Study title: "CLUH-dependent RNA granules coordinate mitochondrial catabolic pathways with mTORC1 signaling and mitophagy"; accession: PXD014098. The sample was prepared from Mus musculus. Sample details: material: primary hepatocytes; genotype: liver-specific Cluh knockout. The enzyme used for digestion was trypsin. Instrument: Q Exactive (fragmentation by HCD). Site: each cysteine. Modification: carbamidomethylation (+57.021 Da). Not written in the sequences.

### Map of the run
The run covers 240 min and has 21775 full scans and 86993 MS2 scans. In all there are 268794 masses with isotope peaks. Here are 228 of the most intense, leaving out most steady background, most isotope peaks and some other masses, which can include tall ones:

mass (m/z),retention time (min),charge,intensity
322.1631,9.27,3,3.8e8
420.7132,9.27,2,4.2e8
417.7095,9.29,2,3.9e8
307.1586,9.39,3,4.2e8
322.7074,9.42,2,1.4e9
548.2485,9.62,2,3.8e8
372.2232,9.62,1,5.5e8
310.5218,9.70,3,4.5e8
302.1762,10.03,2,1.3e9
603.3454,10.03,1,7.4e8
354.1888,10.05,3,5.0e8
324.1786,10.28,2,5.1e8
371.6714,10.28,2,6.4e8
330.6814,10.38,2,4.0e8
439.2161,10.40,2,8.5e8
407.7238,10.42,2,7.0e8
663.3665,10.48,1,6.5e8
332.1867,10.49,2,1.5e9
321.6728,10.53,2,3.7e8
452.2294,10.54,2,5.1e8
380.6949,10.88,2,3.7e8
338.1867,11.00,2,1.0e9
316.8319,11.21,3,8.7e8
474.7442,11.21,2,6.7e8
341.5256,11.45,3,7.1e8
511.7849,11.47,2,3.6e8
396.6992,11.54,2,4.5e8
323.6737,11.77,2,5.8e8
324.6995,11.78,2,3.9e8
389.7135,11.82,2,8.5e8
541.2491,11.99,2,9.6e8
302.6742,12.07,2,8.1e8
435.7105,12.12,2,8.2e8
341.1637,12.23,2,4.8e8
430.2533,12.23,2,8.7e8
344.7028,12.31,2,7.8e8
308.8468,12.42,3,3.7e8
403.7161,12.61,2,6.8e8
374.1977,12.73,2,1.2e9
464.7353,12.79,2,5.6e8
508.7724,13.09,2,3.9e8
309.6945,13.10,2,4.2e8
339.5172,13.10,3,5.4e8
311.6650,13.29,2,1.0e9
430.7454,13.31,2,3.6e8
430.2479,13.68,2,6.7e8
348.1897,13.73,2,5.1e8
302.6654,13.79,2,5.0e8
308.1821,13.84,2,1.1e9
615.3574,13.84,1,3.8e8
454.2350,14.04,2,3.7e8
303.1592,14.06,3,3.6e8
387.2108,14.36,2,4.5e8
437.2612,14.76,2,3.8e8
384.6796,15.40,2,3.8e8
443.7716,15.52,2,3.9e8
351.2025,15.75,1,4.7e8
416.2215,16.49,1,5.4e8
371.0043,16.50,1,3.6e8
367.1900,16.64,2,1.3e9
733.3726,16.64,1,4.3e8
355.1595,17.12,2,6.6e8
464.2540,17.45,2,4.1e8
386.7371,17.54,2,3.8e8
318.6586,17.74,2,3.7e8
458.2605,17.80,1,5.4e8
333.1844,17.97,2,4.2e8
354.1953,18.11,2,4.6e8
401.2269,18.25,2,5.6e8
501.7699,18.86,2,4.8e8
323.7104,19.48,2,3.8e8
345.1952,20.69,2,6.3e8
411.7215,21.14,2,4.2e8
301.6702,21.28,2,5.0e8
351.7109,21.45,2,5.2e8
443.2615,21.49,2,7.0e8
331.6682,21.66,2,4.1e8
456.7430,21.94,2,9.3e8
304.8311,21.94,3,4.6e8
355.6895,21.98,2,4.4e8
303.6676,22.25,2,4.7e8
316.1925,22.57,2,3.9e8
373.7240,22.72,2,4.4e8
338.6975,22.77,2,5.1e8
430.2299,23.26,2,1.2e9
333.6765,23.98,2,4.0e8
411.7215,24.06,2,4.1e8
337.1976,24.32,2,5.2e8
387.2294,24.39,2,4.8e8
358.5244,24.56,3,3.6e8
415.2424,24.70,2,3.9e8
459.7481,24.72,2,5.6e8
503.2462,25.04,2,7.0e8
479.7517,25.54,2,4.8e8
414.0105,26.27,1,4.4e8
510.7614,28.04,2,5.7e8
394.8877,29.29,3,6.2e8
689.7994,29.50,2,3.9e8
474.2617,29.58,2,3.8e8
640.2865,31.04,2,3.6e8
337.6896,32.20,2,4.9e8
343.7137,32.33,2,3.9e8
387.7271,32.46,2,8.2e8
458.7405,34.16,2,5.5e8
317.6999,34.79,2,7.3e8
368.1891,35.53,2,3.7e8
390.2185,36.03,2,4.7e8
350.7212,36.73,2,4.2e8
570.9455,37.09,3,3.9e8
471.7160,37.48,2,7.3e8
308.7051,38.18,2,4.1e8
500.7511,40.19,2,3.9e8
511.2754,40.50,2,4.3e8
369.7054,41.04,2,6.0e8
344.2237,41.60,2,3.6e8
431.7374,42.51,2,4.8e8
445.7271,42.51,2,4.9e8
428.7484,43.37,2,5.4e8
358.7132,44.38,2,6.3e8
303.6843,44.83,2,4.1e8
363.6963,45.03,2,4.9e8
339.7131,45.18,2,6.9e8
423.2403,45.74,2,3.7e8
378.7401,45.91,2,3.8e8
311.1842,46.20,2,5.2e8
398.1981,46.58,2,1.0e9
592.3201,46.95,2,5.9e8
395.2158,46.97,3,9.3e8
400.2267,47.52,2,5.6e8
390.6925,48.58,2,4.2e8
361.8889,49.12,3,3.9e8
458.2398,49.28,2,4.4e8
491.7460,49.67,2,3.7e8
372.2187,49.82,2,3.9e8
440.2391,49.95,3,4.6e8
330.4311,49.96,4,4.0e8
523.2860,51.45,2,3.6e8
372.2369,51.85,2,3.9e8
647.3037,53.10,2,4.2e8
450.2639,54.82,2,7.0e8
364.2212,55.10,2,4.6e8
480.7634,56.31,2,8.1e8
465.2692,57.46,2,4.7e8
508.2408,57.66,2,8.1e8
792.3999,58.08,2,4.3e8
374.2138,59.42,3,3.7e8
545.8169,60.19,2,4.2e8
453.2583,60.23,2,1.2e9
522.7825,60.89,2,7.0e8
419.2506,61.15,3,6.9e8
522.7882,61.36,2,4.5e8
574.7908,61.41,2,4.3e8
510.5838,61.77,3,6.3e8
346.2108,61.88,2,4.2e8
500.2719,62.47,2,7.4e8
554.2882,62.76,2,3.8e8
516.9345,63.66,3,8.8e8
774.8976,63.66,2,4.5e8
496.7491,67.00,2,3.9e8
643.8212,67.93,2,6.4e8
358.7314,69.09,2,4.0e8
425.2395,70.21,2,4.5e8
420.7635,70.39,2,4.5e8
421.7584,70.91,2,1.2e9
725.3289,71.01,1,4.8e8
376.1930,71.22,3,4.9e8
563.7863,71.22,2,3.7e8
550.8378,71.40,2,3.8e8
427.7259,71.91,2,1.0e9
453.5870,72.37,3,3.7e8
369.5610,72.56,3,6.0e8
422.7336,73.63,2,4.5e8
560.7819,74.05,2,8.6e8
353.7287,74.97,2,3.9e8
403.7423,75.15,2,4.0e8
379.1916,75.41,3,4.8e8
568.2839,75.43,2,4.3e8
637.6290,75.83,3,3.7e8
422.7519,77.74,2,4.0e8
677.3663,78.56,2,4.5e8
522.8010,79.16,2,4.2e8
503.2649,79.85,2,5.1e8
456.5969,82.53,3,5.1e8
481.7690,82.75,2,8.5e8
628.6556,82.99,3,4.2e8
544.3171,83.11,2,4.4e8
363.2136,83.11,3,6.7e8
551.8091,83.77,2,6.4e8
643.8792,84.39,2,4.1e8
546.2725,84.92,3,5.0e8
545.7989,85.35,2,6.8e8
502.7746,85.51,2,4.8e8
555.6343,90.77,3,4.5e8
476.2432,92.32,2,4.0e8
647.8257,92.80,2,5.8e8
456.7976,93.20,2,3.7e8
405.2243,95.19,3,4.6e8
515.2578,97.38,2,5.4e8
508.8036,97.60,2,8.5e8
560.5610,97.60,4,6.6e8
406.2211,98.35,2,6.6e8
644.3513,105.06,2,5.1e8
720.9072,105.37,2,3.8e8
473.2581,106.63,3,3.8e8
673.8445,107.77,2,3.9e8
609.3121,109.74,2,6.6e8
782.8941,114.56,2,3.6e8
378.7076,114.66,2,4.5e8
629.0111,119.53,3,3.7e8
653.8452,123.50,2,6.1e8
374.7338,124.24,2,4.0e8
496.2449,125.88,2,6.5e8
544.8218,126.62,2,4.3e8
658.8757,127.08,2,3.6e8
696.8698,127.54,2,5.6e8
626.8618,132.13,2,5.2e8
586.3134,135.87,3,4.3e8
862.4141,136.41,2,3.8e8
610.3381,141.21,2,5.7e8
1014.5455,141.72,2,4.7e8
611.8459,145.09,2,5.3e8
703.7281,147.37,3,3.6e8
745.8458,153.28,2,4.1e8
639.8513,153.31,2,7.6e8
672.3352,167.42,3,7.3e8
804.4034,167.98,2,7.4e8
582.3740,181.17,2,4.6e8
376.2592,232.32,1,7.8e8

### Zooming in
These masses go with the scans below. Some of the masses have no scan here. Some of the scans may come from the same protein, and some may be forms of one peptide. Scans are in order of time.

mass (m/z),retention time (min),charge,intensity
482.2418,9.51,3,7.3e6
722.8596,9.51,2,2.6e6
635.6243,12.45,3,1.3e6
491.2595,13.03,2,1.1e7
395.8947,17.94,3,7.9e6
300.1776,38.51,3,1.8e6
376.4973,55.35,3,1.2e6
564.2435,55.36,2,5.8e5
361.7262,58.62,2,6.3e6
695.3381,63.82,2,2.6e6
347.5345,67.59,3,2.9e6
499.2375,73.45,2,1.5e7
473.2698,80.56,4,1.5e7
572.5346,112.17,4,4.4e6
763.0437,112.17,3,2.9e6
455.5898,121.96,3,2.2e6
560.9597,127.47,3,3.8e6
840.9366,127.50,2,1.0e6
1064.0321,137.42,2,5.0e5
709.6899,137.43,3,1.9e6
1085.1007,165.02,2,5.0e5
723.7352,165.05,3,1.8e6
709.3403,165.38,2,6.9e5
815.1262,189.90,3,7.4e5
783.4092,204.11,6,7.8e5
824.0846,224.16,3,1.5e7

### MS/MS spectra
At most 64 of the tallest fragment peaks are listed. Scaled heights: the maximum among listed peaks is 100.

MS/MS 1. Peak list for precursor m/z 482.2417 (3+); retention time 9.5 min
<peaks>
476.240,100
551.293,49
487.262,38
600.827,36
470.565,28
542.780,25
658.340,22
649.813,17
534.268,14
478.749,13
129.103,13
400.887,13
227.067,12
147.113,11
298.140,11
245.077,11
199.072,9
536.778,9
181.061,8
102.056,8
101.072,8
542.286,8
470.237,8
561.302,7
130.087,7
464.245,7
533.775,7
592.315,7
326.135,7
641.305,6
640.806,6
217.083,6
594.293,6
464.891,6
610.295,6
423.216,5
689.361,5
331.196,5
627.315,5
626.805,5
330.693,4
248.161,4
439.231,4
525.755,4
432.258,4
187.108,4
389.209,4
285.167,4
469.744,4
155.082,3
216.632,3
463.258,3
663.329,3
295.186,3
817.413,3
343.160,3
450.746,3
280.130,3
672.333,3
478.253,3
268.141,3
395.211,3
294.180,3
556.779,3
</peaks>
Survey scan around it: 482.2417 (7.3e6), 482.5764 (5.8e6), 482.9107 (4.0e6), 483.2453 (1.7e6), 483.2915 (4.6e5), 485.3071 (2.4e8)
Suggested sequence: EDVQRQQEREK
Assignment confidence: 99%
Alternatives: nothing close
From: Cell division cycle 5-like protein (Cdc5l, Q6A068)
Peak assignments: 476.240 -> parent-H2O+++; 551.293 -> y8++; 487.262 -> y7++; 600.827 -> y9++; 542.780 -> y8-NH3++; 658.340 -> y10++; 649.813 -> b10++; 478.749 -> y7-NH3++; 129.103 -> y1-H2O; 400.887 -> y9+++; 227.067 -> b2-H2O; 147.113 -> y1; 245.077 -> b2; 102.056 -> a1; 101.072 -> immonium Q; 542.286 -> y8-H2O++; 561.302 -> y4; 130.087 -> y1-NH3; 592.315 -> y9-NH3++; 326.135 -> b3-H2O; 641.305 -> b10-NH3++; 640.806 -> b10-H2O++; 217.083 -> a2; 610.295 -> b5-H2O; 689.361 -> y5; 439.231 -> y10+++; 432.258 -> y3; 285.167 -> QR internal; 216.632 -> y3++; 817.413 -> y6; 343.160 -> DVQ internal; 672.333 -> y5-NH3; 478.253 -> y7-H2O++

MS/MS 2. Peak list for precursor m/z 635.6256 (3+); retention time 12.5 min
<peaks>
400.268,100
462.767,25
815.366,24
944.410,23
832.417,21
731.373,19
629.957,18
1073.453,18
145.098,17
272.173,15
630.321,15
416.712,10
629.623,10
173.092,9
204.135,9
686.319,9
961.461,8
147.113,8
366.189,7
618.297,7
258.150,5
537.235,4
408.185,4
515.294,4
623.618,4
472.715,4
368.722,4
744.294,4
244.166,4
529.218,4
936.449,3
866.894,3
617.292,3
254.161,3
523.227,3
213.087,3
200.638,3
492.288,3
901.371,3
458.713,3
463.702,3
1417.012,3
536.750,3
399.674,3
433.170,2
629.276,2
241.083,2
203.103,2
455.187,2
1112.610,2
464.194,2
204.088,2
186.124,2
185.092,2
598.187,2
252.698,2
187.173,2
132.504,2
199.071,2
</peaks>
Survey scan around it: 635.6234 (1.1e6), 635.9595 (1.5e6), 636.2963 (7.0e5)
Suggested sequence: TAQRDNEEETTDDPRK
Assignment confidence: 99%
Alternatives: nothing close
From: Cell division cycle 5-like protein (Cdc5l, Q6A068)
Peak assignments: 400.268 -> y3; 815.366 -> b7; 944.410 -> b8; 832.417 -> y7; 731.373 -> y6; 629.957 -> parent-H2O+++ isotope; 1073.453 -> b9; 145.098 -> a2; 630.321 -> y5; 416.712 -> y7++; 629.623 -> parent-H2O+++; 173.092 -> b2; 686.319 -> b6; 961.461 -> y8; 147.113 -> y1; 366.189 -> y6++; 258.150 -> y4++; 537.235 -> b9++; 408.185 -> b7++; 515.294 -> y4; 744.294 -> b13-H2O++; 866.894 -> y14++; 254.161 -> PR internal; 213.087 -> DP internal; 200.638 -> y3++; 463.702 -> b8-H2O++; 536.750 -> y9-H2O++; 399.674 -> b7-NH3++; 629.276 -> b11-H2O++; 203.103 -> TT internal; 464.194 -> b8-NH3++; 185.092 -> DP-CO internal

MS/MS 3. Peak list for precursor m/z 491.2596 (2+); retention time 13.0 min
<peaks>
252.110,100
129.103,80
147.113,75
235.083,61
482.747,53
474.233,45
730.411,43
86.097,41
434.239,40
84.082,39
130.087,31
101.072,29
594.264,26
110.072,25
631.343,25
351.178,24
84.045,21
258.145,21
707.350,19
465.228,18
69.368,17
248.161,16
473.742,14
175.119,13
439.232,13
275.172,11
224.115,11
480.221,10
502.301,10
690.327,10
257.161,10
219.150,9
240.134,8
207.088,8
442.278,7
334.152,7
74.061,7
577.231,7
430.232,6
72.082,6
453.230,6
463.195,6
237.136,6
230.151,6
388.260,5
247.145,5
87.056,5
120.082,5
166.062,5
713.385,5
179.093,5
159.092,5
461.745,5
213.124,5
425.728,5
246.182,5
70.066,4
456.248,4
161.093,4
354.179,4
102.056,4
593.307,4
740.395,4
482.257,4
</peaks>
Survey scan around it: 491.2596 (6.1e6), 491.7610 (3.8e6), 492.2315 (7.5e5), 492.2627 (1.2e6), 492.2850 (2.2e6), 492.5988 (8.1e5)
Suggested sequence: NHVENLQK
Assignment confidence: 99%
Alternatives: nothing close
From: S-adenosylmethionine-dependent nucleotide dehydratase RSAD2 (Rsad2, Q8CBB9)
Peak assignments: 252.110 -> b2; 129.103 -> y1-H2O; 147.113 -> y1; 235.083 -> b2-NH3; 482.747 -> parent-NH3++; 730.411 -> y6; 86.097 -> immonium L/I; 434.239 -> y7++; 84.082 -> immonium K-NH3; 130.087 -> y1-NH3; 101.072 -> immonium Q; 594.264 -> b5; 110.072 -> immonium H; 631.343 -> y5; 351.178 -> b3; 84.045 -> immonium E-H2O; 258.145 -> y2-NH3; 707.350 -> b6; 275.172 -> y2; 224.115 -> a2; 480.221 -> b4; 502.301 -> y4; 690.327 -> b6-NH3; 257.161 -> y2-H2O; 334.152 -> b3-NH3; 72.082 -> immonium V; 463.195 -> b4-NH3; 237.136 -> HV internal; 388.260 -> y3; 87.056 -> a1; 713.385 -> y6-NH3; 425.728 -> y7-NH3++; 456.248 -> VENL internal; 354.179 -> b6++; 102.056 -> immonium E; 482.257 -> parent-H2O++

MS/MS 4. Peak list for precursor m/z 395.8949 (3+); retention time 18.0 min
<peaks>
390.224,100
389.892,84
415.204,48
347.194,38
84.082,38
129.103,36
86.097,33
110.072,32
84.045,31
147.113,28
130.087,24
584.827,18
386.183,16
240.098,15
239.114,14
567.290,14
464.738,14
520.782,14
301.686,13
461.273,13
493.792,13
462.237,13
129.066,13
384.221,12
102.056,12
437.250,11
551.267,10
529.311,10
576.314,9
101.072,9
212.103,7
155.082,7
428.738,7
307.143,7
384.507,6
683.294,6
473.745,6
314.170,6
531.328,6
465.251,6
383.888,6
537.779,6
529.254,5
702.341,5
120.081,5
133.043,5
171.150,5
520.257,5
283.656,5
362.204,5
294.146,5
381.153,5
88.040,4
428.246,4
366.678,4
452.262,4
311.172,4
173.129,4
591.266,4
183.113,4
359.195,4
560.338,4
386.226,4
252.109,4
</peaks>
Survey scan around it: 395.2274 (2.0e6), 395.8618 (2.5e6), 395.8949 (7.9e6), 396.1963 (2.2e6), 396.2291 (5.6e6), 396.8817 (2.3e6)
Suggested sequence: QAIRDAERVK
Assignment confidence: 99%
Alternatives: nothing close
From: Cell division cycle 5-like protein (Cdc5l, Q6A068)
Peak assignments: 390.224 -> parent-NH3+++; 389.892 -> parent-H2O+++; 84.082 -> immonium K-NH3; 129.103 -> y1-H2O; 86.097 -> immonium L/I; 84.045 -> immonium E-H2O; 147.113 -> y1; 130.087 -> y1-NH3; 567.290 -> b5-NH3; 301.686 -> y5++; 493.792 -> y8++; 462.237 -> b8-NH3++; 102.056 -> immonium E; 437.250 -> y7++; 529.311 -> y9++; 101.072 -> a1; 428.738 -> y7-NH3++; 531.328 -> y4; 283.656 -> b5-H2O++; 88.040 -> immonium D; 428.246 -> y7-H2O++; 452.262 -> b4-NH3

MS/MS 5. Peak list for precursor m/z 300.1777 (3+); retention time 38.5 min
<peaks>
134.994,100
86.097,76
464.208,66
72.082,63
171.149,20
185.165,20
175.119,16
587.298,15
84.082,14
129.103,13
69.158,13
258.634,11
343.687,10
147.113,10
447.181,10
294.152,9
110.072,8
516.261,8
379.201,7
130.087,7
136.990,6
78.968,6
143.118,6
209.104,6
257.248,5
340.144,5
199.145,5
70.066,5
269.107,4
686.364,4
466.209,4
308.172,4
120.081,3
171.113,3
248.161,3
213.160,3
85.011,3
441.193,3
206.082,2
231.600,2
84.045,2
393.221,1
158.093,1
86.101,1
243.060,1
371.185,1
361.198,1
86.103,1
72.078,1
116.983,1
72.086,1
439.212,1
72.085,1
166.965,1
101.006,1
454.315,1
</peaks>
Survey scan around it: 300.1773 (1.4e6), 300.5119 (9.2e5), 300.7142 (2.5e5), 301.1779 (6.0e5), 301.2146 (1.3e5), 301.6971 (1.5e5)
Suggested sequence: LVVAHMTK
Assignment confidence: 99%
Alternatives: nothing close
From: Choline/ethanolaminephosphotransferase 1 (Cept1, Q8BGS7)
Peak assignments: 86.097 -> immonium L/I; 72.082 -> immonium V; 171.149 -> VV-CO internal; 185.165 -> a2; 587.298 -> y5; 84.082 -> immonium K-NH3; 129.103 -> y1-H2O; 258.634 -> y4++; 343.687 -> y6++; 147.113 -> y1; 294.152 -> y5++; 110.072 -> immonium H; 516.261 -> y4; 379.201 -> y3; 130.087 -> y1-NH3; 143.118 -> VA-CO internal; 209.104 -> AH internal; 340.144 -> AHM internal; 199.145 -> VV internal; 269.107 -> HM internal; 686.364 -> y6; 308.172 -> VAH internal; 171.113 -> VA internal; 248.161 -> y2; 213.160 -> b2; 441.193 -> AHMT internal; 393.221 -> y7++; 439.212 -> VAHM internal

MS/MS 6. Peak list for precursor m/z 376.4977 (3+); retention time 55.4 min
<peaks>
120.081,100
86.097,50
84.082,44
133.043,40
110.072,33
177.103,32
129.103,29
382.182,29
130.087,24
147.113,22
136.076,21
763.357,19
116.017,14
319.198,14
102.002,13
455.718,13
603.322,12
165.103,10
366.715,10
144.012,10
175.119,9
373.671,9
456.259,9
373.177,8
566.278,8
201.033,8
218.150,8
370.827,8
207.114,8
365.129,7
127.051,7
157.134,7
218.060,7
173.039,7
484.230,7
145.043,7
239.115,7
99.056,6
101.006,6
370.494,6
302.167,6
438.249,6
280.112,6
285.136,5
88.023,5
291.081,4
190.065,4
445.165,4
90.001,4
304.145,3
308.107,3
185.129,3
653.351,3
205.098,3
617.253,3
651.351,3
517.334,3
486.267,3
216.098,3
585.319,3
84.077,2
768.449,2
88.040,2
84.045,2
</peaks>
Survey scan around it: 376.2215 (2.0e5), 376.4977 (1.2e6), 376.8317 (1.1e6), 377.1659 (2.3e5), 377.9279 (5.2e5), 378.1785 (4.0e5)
Suggested sequence: CGFCFHTAK
Assignment confidence: 99%
Alternatives: nothing close
From: S-adenosylmethionine-dependent nucleotide dehydratase RSAD2 (Rsad2, Q8CBB9)
Peak assignments: 120.081 -> immonium F; 84.082 -> immonium K-NH3; 133.043 -> a1; 110.072 -> immonium H; 177.103 -> GF-CO internal; 129.103 -> y1-H2O; 382.182 -> y6++; 130.087 -> y1-NH3; 147.113 -> y1; 763.357 -> y6; 319.198 -> y3; 455.718 -> y7++; 603.322 -> y5; 373.671 -> y6-NH3++; 456.259 -> y4; 373.177 -> y6-H2O++; 218.150 -> y2; 370.827 -> parent-NH3+++; 365.129 -> b3; 218.060 -> b2; 484.230 -> y8++; 239.115 -> HT internal; 370.494 -> parent-H2O+++; 302.167 -> y5++; 438.249 -> y4-H2O; 280.112 -> FC-CO internal; 285.136 -> FH internal; 190.065 -> a2; 445.165 -> CFH internal; 304.145 -> y7+++; 308.107 -> FC internal; 205.098 -> GF internal; 585.319 -> y5-H2O

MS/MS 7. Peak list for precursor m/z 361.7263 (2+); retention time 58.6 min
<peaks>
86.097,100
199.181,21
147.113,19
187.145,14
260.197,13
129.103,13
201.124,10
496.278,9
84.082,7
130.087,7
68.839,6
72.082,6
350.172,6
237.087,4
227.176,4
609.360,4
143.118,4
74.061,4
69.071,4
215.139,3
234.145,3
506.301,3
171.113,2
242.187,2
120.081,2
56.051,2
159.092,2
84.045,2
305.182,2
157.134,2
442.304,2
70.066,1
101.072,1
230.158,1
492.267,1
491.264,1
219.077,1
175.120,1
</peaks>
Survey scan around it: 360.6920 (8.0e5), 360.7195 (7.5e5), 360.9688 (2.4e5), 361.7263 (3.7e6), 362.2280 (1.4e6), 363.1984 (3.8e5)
Suggested sequence: no peptide assigned

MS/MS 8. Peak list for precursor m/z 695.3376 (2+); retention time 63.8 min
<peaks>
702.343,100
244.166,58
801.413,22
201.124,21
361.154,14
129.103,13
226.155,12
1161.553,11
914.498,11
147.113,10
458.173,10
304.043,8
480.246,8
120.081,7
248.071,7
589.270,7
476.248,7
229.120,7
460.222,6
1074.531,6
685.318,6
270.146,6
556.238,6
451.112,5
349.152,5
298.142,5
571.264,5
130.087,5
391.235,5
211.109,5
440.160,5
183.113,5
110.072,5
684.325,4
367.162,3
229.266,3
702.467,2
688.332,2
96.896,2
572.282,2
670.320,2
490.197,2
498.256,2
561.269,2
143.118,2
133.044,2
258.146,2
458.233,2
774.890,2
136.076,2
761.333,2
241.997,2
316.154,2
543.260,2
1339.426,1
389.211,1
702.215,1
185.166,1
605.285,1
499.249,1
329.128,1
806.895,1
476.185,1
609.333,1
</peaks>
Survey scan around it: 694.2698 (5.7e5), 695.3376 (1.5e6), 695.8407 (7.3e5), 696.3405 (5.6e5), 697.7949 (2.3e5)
Suggested sequence: EVSCLVPESNQK
Assignment confidence: 99%
Alternatives: nothing close
From: S-adenosylmethionine-dependent nucleotide dehydratase RSAD2 (Rsad2, Q8CBB9)
Peak assignments: 702.343 -> y6; 801.413 -> y7; 201.124 -> a2; 361.154 -> SCL internal; 129.103 -> y1-H2O; 1161.553 -> y10; 914.498 -> y8; 147.113 -> y1; 458.173 -> b4-H2O; 248.071 -> SC internal; 589.270 -> b5; 476.248 -> y4; 229.120 -> b2; 460.222 -> VSCL internal; 1074.531 -> y9; 685.318 -> y6-NH3; 556.238 -> PESNQ internal; 298.142 -> b3-H2O; 571.264 -> b5-H2O; 130.087 -> y1-NH3; 211.109 -> b2-H2O; 684.325 -> y6-H2O; 688.332 -> b6; 572.282 -> y10-H2O++; 670.320 -> b6-H2O; 561.269 -> a5; 133.044 -> immonium C(cam); 258.146 -> y2-NH3; 458.233 -> y4-H2O; 316.154 -> b3; 389.211 -> y3; 605.285 -> y5; 476.185 -> b4

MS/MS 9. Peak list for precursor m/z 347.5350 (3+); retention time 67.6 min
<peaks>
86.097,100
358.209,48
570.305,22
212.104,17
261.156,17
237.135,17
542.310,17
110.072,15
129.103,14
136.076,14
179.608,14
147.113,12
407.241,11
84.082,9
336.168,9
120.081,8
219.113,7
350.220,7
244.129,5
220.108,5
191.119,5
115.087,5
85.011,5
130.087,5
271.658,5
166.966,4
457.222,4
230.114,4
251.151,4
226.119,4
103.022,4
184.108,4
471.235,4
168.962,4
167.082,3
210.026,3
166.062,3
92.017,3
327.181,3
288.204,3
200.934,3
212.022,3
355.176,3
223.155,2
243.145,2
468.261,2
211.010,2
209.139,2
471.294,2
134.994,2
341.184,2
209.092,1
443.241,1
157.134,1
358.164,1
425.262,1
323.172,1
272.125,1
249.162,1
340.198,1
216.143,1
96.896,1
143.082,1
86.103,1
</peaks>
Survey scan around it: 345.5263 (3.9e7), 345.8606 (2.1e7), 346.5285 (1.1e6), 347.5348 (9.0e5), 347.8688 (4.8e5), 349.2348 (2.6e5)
Suggested sequence: VHIGYLPNK
Assignment confidence: 99%
Alternatives: nothing close
From: GTP cyclohydrolase 1 (Gch1, Q05915)
Peak assignments: 86.097 -> immonium L/I; 358.209 -> y3; 570.305 -> b5; 212.104 -> PN internal; 261.156 -> y2; 237.135 -> b2; 542.310 -> a5; 110.072 -> immonium H; 129.103 -> y1-H2O; 136.076 -> immonium Y; 179.608 -> y3++; 147.113 -> y1; 407.241 -> b4; 84.082 -> immonium K-NH3; 350.220 -> b3; 244.129 -> y2-NH3; 130.087 -> y1-NH3; 251.151 -> HI internal; 184.108 -> PN-CO internal; 471.235 -> HIGY internal; 223.155 -> HI-CO internal; 243.145 -> y2-H2O; 209.139 -> a2; 471.294 -> y4; 341.184 -> y3-NH3; 340.198 -> y3-H2O

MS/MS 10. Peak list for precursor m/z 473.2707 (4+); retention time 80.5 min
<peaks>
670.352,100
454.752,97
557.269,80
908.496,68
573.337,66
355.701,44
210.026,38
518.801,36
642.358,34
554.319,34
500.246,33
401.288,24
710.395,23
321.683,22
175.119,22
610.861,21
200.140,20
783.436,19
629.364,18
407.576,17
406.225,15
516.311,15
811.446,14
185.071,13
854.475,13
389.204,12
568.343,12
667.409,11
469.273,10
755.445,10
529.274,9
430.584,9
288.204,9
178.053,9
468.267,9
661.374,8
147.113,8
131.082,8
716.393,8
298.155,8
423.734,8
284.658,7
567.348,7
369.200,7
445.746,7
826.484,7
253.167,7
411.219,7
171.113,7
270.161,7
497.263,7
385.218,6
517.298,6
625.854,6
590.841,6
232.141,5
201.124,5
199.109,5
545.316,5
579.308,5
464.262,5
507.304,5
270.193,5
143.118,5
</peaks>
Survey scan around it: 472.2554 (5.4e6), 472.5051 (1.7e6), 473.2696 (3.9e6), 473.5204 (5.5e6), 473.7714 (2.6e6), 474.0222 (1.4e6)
Suggested sequence: none found

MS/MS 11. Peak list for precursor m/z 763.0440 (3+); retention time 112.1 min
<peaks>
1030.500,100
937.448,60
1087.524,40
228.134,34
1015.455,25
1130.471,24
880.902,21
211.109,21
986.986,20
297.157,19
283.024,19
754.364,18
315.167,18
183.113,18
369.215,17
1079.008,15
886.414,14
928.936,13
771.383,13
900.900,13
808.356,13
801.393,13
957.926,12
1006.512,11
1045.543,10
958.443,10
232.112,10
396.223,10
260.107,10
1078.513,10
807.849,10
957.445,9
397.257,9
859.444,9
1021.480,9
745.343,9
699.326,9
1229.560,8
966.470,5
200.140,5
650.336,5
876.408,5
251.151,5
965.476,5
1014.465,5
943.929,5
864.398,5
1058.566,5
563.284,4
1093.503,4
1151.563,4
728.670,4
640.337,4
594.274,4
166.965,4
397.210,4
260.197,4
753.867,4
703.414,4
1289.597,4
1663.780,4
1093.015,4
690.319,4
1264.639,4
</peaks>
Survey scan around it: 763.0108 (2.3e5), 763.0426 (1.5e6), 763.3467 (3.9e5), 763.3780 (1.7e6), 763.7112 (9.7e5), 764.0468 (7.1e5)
Suggested sequence: INSVINRFNVDEDMNEHIK
Assignment confidence: 99%
Alternatives: nothing close
From: S-adenosylmethionine-dependent nucleotide dehydratase RSAD2 (Rsad2, Q8CBB9)
Peak assignments: 1030.500 -> y17++; 937.448 -> y15++; 1087.524 -> y18++; 228.134 -> b2; 1015.455 -> y8; 1130.471 -> y9; 880.902 -> y14++; 211.109 -> b2-NH3; 986.986 -> y16++; 297.157 -> b3-H2O; 754.364 -> y6-NH3; 315.167 -> b3; 1079.008 -> y18-NH3++; 886.414 -> y7; 928.936 -> y15-NH3++; 771.383 -> y6; 396.223 -> b4-H2O; 1078.513 -> y18-H2O++; 397.257 -> y3; 1021.480 -> y17-H2O++; 1229.560 -> y10; 200.140 -> a2; 251.151 -> HI internal; 1014.465 -> b17++; 1058.566 -> b9; 640.337 -> y5; 397.210 -> b4-NH3; 260.197 -> y2

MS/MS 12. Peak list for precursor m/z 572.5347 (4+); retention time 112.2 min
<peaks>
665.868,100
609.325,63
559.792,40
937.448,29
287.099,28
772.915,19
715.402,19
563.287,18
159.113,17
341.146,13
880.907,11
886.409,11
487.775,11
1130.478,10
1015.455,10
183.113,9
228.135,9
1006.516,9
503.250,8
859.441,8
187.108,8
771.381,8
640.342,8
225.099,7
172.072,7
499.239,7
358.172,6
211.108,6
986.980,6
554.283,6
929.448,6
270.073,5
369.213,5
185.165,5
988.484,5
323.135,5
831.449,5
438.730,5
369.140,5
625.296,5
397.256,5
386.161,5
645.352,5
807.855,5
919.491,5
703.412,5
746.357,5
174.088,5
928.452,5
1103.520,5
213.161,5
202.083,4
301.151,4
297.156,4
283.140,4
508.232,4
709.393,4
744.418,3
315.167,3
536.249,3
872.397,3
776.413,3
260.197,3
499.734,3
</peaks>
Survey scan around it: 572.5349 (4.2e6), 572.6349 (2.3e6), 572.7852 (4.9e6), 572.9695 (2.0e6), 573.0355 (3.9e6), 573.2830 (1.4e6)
Same neutral mass as scan 11, at another charge and at about the same time. Shared peaks include that scan's y5, y6, y7, y8, y9, y14++, y15++ and y16++.
Suggested sequence: INSVINRFNVDEDMNEHIK
Assignment confidence: 99%
Alternatives: nothing close
From: S-adenosylmethionine-dependent nucleotide dehydratase RSAD2 (Rsad2, Q8CBB9)
Peak assignments: 937.448 -> y15++; 880.907 -> y14++; 886.409 -> y7; 1130.478 -> y9; 1015.455 -> y8; 228.135 -> b2; 771.381 -> y6; 640.342 -> y5; 211.108 -> b2-NH3; 986.980 -> y16++; 625.296 -> y15+++; 397.256 -> y3; 301.151 -> NSV internal; 297.156 -> b3-H2O; 283.140 -> NSV-H2O internal; 508.232 -> y8++; 315.167 -> b3; 260.197 -> y2

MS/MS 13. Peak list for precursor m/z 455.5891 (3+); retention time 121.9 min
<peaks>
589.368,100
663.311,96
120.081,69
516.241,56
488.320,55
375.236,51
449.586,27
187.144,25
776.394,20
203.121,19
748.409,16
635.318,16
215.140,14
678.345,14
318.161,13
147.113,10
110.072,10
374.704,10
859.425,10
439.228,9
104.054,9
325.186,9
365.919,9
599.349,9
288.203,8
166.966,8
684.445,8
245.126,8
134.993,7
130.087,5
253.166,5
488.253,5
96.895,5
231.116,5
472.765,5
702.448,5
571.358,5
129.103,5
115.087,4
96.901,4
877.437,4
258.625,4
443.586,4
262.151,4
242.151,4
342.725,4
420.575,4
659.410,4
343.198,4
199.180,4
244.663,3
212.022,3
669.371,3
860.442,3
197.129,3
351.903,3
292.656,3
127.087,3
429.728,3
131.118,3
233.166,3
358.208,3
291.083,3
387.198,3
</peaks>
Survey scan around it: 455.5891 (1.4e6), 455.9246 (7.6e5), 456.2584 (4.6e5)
Suggested sequence: TREEFLTLIRS
Assignment confidence: 99%
Alternatives: nothing close
From: GTP cyclohydrolase 1 (Gch1, Q05915)
Peak assignments: 589.368 -> y5; 663.311 -> b5; 120.081 -> immonium F; 516.241 -> b4; 488.320 -> y4; 375.236 -> y3; 449.586 -> parent-H2O+++; 187.144 -> LT-CO internal; 776.394 -> b6; 635.318 -> a5; 215.140 -> LT internal; 859.425 -> b7-H2O; 439.228 -> b7++; 684.445 -> y6-H2O; 245.126 -> y2-NH3; 702.448 -> y6; 571.358 -> y5-H2O; 877.437 -> b7; 258.625 -> b4++; 262.151 -> y2; 342.725 -> y6-H2O++; 244.663 -> y4++; 197.129 -> LT-H2O internal; 358.208 -> y3-NH3; 387.198 -> b3

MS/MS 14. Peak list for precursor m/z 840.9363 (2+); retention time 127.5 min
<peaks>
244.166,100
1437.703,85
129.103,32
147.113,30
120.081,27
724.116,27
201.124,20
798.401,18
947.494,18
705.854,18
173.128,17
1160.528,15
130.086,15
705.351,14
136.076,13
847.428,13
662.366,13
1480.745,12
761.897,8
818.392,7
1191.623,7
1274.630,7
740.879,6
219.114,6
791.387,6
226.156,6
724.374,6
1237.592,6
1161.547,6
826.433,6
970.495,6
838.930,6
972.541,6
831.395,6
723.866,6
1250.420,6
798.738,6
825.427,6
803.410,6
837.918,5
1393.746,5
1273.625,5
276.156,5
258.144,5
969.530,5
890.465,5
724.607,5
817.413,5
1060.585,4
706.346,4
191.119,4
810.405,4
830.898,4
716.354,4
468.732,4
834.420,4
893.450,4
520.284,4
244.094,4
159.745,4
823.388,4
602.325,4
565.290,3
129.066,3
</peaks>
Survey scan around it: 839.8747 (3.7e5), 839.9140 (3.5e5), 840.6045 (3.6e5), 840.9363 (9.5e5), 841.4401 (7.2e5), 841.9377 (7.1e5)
Suggested sequence: TVTSTMLGVFREDPK
Assignment confidence: 99%
Alternatives: nothing close
From: GTP cyclohydrolase 1 (Gch1, Q05915)
Peak assignments: 244.166 -> y2; 1437.703 -> b13; 129.103 -> y1-H2O; 147.113 -> y1; 120.081 -> immonium F; 201.124 -> b2; 947.494 -> y8; 173.128 -> a2; 130.086 -> y1-NH3; 1480.745 -> y13; 1191.623 -> y10; 740.879 -> y13++; 226.156 -> y2-H2O; 890.465 -> b9; 1060.585 -> y9

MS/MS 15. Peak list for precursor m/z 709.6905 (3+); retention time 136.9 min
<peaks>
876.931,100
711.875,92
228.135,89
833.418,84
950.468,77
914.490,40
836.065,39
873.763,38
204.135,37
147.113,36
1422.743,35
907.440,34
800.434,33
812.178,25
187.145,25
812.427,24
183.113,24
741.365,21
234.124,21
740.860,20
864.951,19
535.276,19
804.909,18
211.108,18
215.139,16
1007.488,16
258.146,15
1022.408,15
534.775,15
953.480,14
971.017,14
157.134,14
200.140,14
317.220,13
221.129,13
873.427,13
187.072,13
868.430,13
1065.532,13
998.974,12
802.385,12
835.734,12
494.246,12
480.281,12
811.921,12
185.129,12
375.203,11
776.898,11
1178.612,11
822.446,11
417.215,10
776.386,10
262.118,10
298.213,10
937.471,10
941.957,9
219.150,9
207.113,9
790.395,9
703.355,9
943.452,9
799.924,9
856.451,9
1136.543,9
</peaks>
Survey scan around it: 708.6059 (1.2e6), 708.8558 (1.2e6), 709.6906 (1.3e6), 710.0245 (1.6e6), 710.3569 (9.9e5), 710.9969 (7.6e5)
Suggested sequence: INFSGGEPFLQDRGEYLGK
Assignment confidence: 99%
Alternatives: nothing close
From: S-adenosylmethionine-dependent nucleotide dehydratase RSAD2 (Rsad2, Q8CBB9)
Peak assignments: 876.931 -> y16++; 711.875 -> y12++; 228.135 -> b2; 833.418 -> y15++; 950.468 -> y17++; 204.135 -> y2; 147.113 -> y1; 1422.743 -> y12; 234.124 -> NF-CO internal; 804.909 -> y14++; 211.108 -> b2-NH3; 1007.488 -> y18++; 200.140 -> a2; 317.220 -> y3; 187.072 -> GE internal; 868.430 -> y16-NH3++; 1065.532 -> y9; 998.974 -> y18-NH3++; 802.385 -> b8; 480.281 -> y4; 375.203 -> b3; 1178.612 -> y10; 822.446 -> y7; 776.386 -> y13++; 262.118 -> NF internal; 937.471 -> y8; 941.957 -> y17-NH3++; 703.355 -> y12-NH3++

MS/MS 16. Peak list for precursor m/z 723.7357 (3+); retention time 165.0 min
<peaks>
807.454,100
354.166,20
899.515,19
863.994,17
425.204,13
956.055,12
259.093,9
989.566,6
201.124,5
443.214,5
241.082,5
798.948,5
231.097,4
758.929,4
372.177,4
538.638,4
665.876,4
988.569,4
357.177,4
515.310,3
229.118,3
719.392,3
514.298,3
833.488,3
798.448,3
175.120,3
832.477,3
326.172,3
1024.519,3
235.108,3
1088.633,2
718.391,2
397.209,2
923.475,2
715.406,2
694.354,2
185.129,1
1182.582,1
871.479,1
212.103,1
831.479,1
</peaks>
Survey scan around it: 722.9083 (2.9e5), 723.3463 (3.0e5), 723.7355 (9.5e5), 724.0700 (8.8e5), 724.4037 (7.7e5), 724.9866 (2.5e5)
Suggested sequence: EELALPSVSIVSNGSLIRER
Assignment confidence: 90%
Alternatives: nothing close
From: S-adenosylmethionine-dependent nucleotide dehydratase RSAD2 (Rsad2, Q8CBB9)
Peak assignments: 807.454 -> y15++; 354.166 -> b3-H2O; 899.515 -> y17++; 863.994 -> y16++; 425.204 -> b4-H2O; 956.055 -> y18++; 259.093 -> b2; 201.124 -> SI internal; 443.214 -> b4; 241.082 -> b2-H2O; 798.948 -> y15-NH3++; 231.097 -> a2; 758.929 -> y14++; 372.177 -> b3; 665.876 -> y12++; 798.448 -> y15-H2O++; 175.120 -> y1; 715.406 -> y13++; 185.129 -> LA internal

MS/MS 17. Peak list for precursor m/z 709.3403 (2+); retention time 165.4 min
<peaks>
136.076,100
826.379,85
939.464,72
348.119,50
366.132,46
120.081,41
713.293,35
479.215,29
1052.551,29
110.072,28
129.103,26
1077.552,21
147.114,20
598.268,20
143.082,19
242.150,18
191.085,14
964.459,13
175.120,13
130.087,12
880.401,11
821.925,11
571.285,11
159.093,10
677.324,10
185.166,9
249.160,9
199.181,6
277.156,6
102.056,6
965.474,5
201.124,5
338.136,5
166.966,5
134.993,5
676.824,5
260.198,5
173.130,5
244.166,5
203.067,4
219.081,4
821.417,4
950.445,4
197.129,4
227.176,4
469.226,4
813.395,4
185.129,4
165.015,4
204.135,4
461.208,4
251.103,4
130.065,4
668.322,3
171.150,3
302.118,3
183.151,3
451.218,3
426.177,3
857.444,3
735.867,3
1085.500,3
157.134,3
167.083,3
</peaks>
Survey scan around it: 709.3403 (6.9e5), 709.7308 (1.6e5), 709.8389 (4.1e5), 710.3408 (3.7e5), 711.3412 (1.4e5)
Suggested sequence: DSYLILDEYMR
Assignment confidence: 99%
Alternatives: nothing close
From: S-adenosylmethionine-dependent nucleotide dehydratase RSAD2 (Rsad2, Q8CBB9)
Peak assignments: 136.076 -> immonium Y; 826.379 -> y6; 939.464 -> y7; 348.119 -> b3-H2O; 366.132 -> b3; 713.293 -> y5; 479.215 -> b4; 1052.551 -> y8; 598.268 -> y4; 175.120 -> y1; 249.160 -> YL-CO internal; 199.181 -> LI-CO internal; 277.156 -> YL internal; 102.056 -> immonium E; 338.136 -> a3; 203.067 -> b2; 227.176 -> LI internal; 469.226 -> y3; 461.208 -> b4-H2O; 251.103 -> SY internal; 451.218 -> a4

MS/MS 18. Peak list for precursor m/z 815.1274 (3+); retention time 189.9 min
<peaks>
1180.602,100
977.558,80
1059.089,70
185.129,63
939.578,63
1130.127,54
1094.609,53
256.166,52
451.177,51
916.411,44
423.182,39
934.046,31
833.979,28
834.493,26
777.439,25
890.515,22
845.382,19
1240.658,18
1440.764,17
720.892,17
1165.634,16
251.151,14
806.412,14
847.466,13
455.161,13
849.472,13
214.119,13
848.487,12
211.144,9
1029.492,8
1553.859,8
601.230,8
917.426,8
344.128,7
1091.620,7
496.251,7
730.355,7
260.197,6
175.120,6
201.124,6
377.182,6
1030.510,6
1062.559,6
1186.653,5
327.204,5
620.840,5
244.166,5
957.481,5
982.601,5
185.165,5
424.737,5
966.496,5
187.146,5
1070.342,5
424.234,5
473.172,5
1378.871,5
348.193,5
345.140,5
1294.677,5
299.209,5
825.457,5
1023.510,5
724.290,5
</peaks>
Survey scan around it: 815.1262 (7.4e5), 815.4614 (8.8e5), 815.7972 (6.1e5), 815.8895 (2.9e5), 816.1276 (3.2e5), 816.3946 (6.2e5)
Suggested sequence: LAAAYSSILLSLGEDPQRQGLLK
Assignment confidence: 99%
Alternatives: nothing close
From: GTP cyclohydrolase 1 (Gch1, Q05915)
Peak assignments: 977.558 -> y18++; 1059.089 -> y19++; 185.129 -> b2; 939.578 -> y8; 1130.127 -> y21++; 1094.609 -> y20++; 256.166 -> b3; 934.046 -> y17++; 833.979 -> y15++; 777.439 -> y14++; 890.515 -> b9; 1240.658 -> y11; 1440.764 -> y13; 720.892 -> y13++; 1165.634 -> y22++; 214.119 -> AAA internal; 1553.859 -> y14; 260.197 -> y2; 201.124 -> SI internal; 377.182 -> AAAY internal; 327.204 -> b4; 620.840 -> y11++; 187.146 -> y3++; 299.209 -> a4; 825.457 -> y15-NH3++

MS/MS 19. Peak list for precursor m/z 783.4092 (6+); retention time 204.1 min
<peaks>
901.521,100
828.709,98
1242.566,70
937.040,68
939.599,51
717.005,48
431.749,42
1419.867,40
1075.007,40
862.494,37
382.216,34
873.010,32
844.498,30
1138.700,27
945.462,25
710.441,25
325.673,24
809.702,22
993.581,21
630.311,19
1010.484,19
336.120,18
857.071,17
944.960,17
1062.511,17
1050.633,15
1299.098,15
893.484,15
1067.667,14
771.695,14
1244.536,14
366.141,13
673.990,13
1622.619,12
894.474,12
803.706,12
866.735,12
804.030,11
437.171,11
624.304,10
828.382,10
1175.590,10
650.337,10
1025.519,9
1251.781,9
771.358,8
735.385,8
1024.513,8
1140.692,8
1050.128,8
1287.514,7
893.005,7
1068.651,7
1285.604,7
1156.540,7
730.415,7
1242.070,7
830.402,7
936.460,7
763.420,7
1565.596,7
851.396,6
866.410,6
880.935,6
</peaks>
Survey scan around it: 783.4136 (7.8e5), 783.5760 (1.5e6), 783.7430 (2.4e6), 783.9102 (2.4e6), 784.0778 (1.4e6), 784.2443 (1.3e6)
Suggested sequence: unidentified

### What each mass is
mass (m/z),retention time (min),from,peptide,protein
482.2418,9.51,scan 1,EDVQRQQEREK,Cdc5l
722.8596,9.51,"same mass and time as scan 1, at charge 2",EDVQRQQEREK,Cdc5l
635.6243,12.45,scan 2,TAQRDNEEETTDDPRK,Cdc5l
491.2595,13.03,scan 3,NHVENLQK,Rsad2
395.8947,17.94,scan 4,QAIRDAERVK,Cdc5l
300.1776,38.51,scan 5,LVVAHMTK,Cept1
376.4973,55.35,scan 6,CGFCFHTAK,Rsad2
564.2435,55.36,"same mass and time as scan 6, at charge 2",CGFCFHTAK,Rsad2
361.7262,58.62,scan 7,not assigned,-
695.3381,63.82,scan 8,EVSCLVPESNQK,Rsad2
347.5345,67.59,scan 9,VHIGYLPNK,Gch1
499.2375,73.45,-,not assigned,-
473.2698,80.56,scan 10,not assigned,-
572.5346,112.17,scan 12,INSVINRFNVDEDMNEHIK,Rsad2
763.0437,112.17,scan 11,INSVINRFNVDEDMNEHIK,Rsad2
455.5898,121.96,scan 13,TREEFLTLIRS,Gch1
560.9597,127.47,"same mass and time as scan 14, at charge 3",TVTSTMLGVFREDPK,Gch1
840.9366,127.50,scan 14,TVTSTMLGVFREDPK,Gch1
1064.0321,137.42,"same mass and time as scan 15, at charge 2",INFSGGEPFLQDRGEYLGK,Rsad2
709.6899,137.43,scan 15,INFSGGEPFLQDRGEYLGK,Rsad2
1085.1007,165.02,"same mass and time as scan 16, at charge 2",EELALPSVSIVSNGSLIRER,Rsad2
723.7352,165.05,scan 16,EELALPSVSIVSNGSLIRER,Rsad2
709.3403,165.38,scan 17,DSYLILDEYMR,Rsad2
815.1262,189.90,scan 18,LAAAYSSILLSLGEDPQRQGLLK,Gch1
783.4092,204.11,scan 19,not assigned,-
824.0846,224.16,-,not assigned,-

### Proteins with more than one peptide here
- Scans 1, 2 and 4: 3 peptides of Cell division cycle 5-like protein (Cdc5l, Q6A068). These scans cover residues 107-122, 523-532 and 772-782 of its 802 residues.
- Scans 3, 6, 8, 11, 12, 15, 16 and 17: 7 peptides of S-adenosylmethionine-dependent nucleotide dehydratase RSAD2 (Rsad2, Q8CBB9). These scans cover residues 88-96, 121-139, 146-165, 200-207, 221-239, 286-297 and 300-310 of its 362 residues.
- Scans 9, 13, 14 and 18: 4 peptides of GTP cyclohydrolase 1 (Gch1, Q05915). These scans cover residues 62-84, 143-151 and 216-241 of its 241 residues.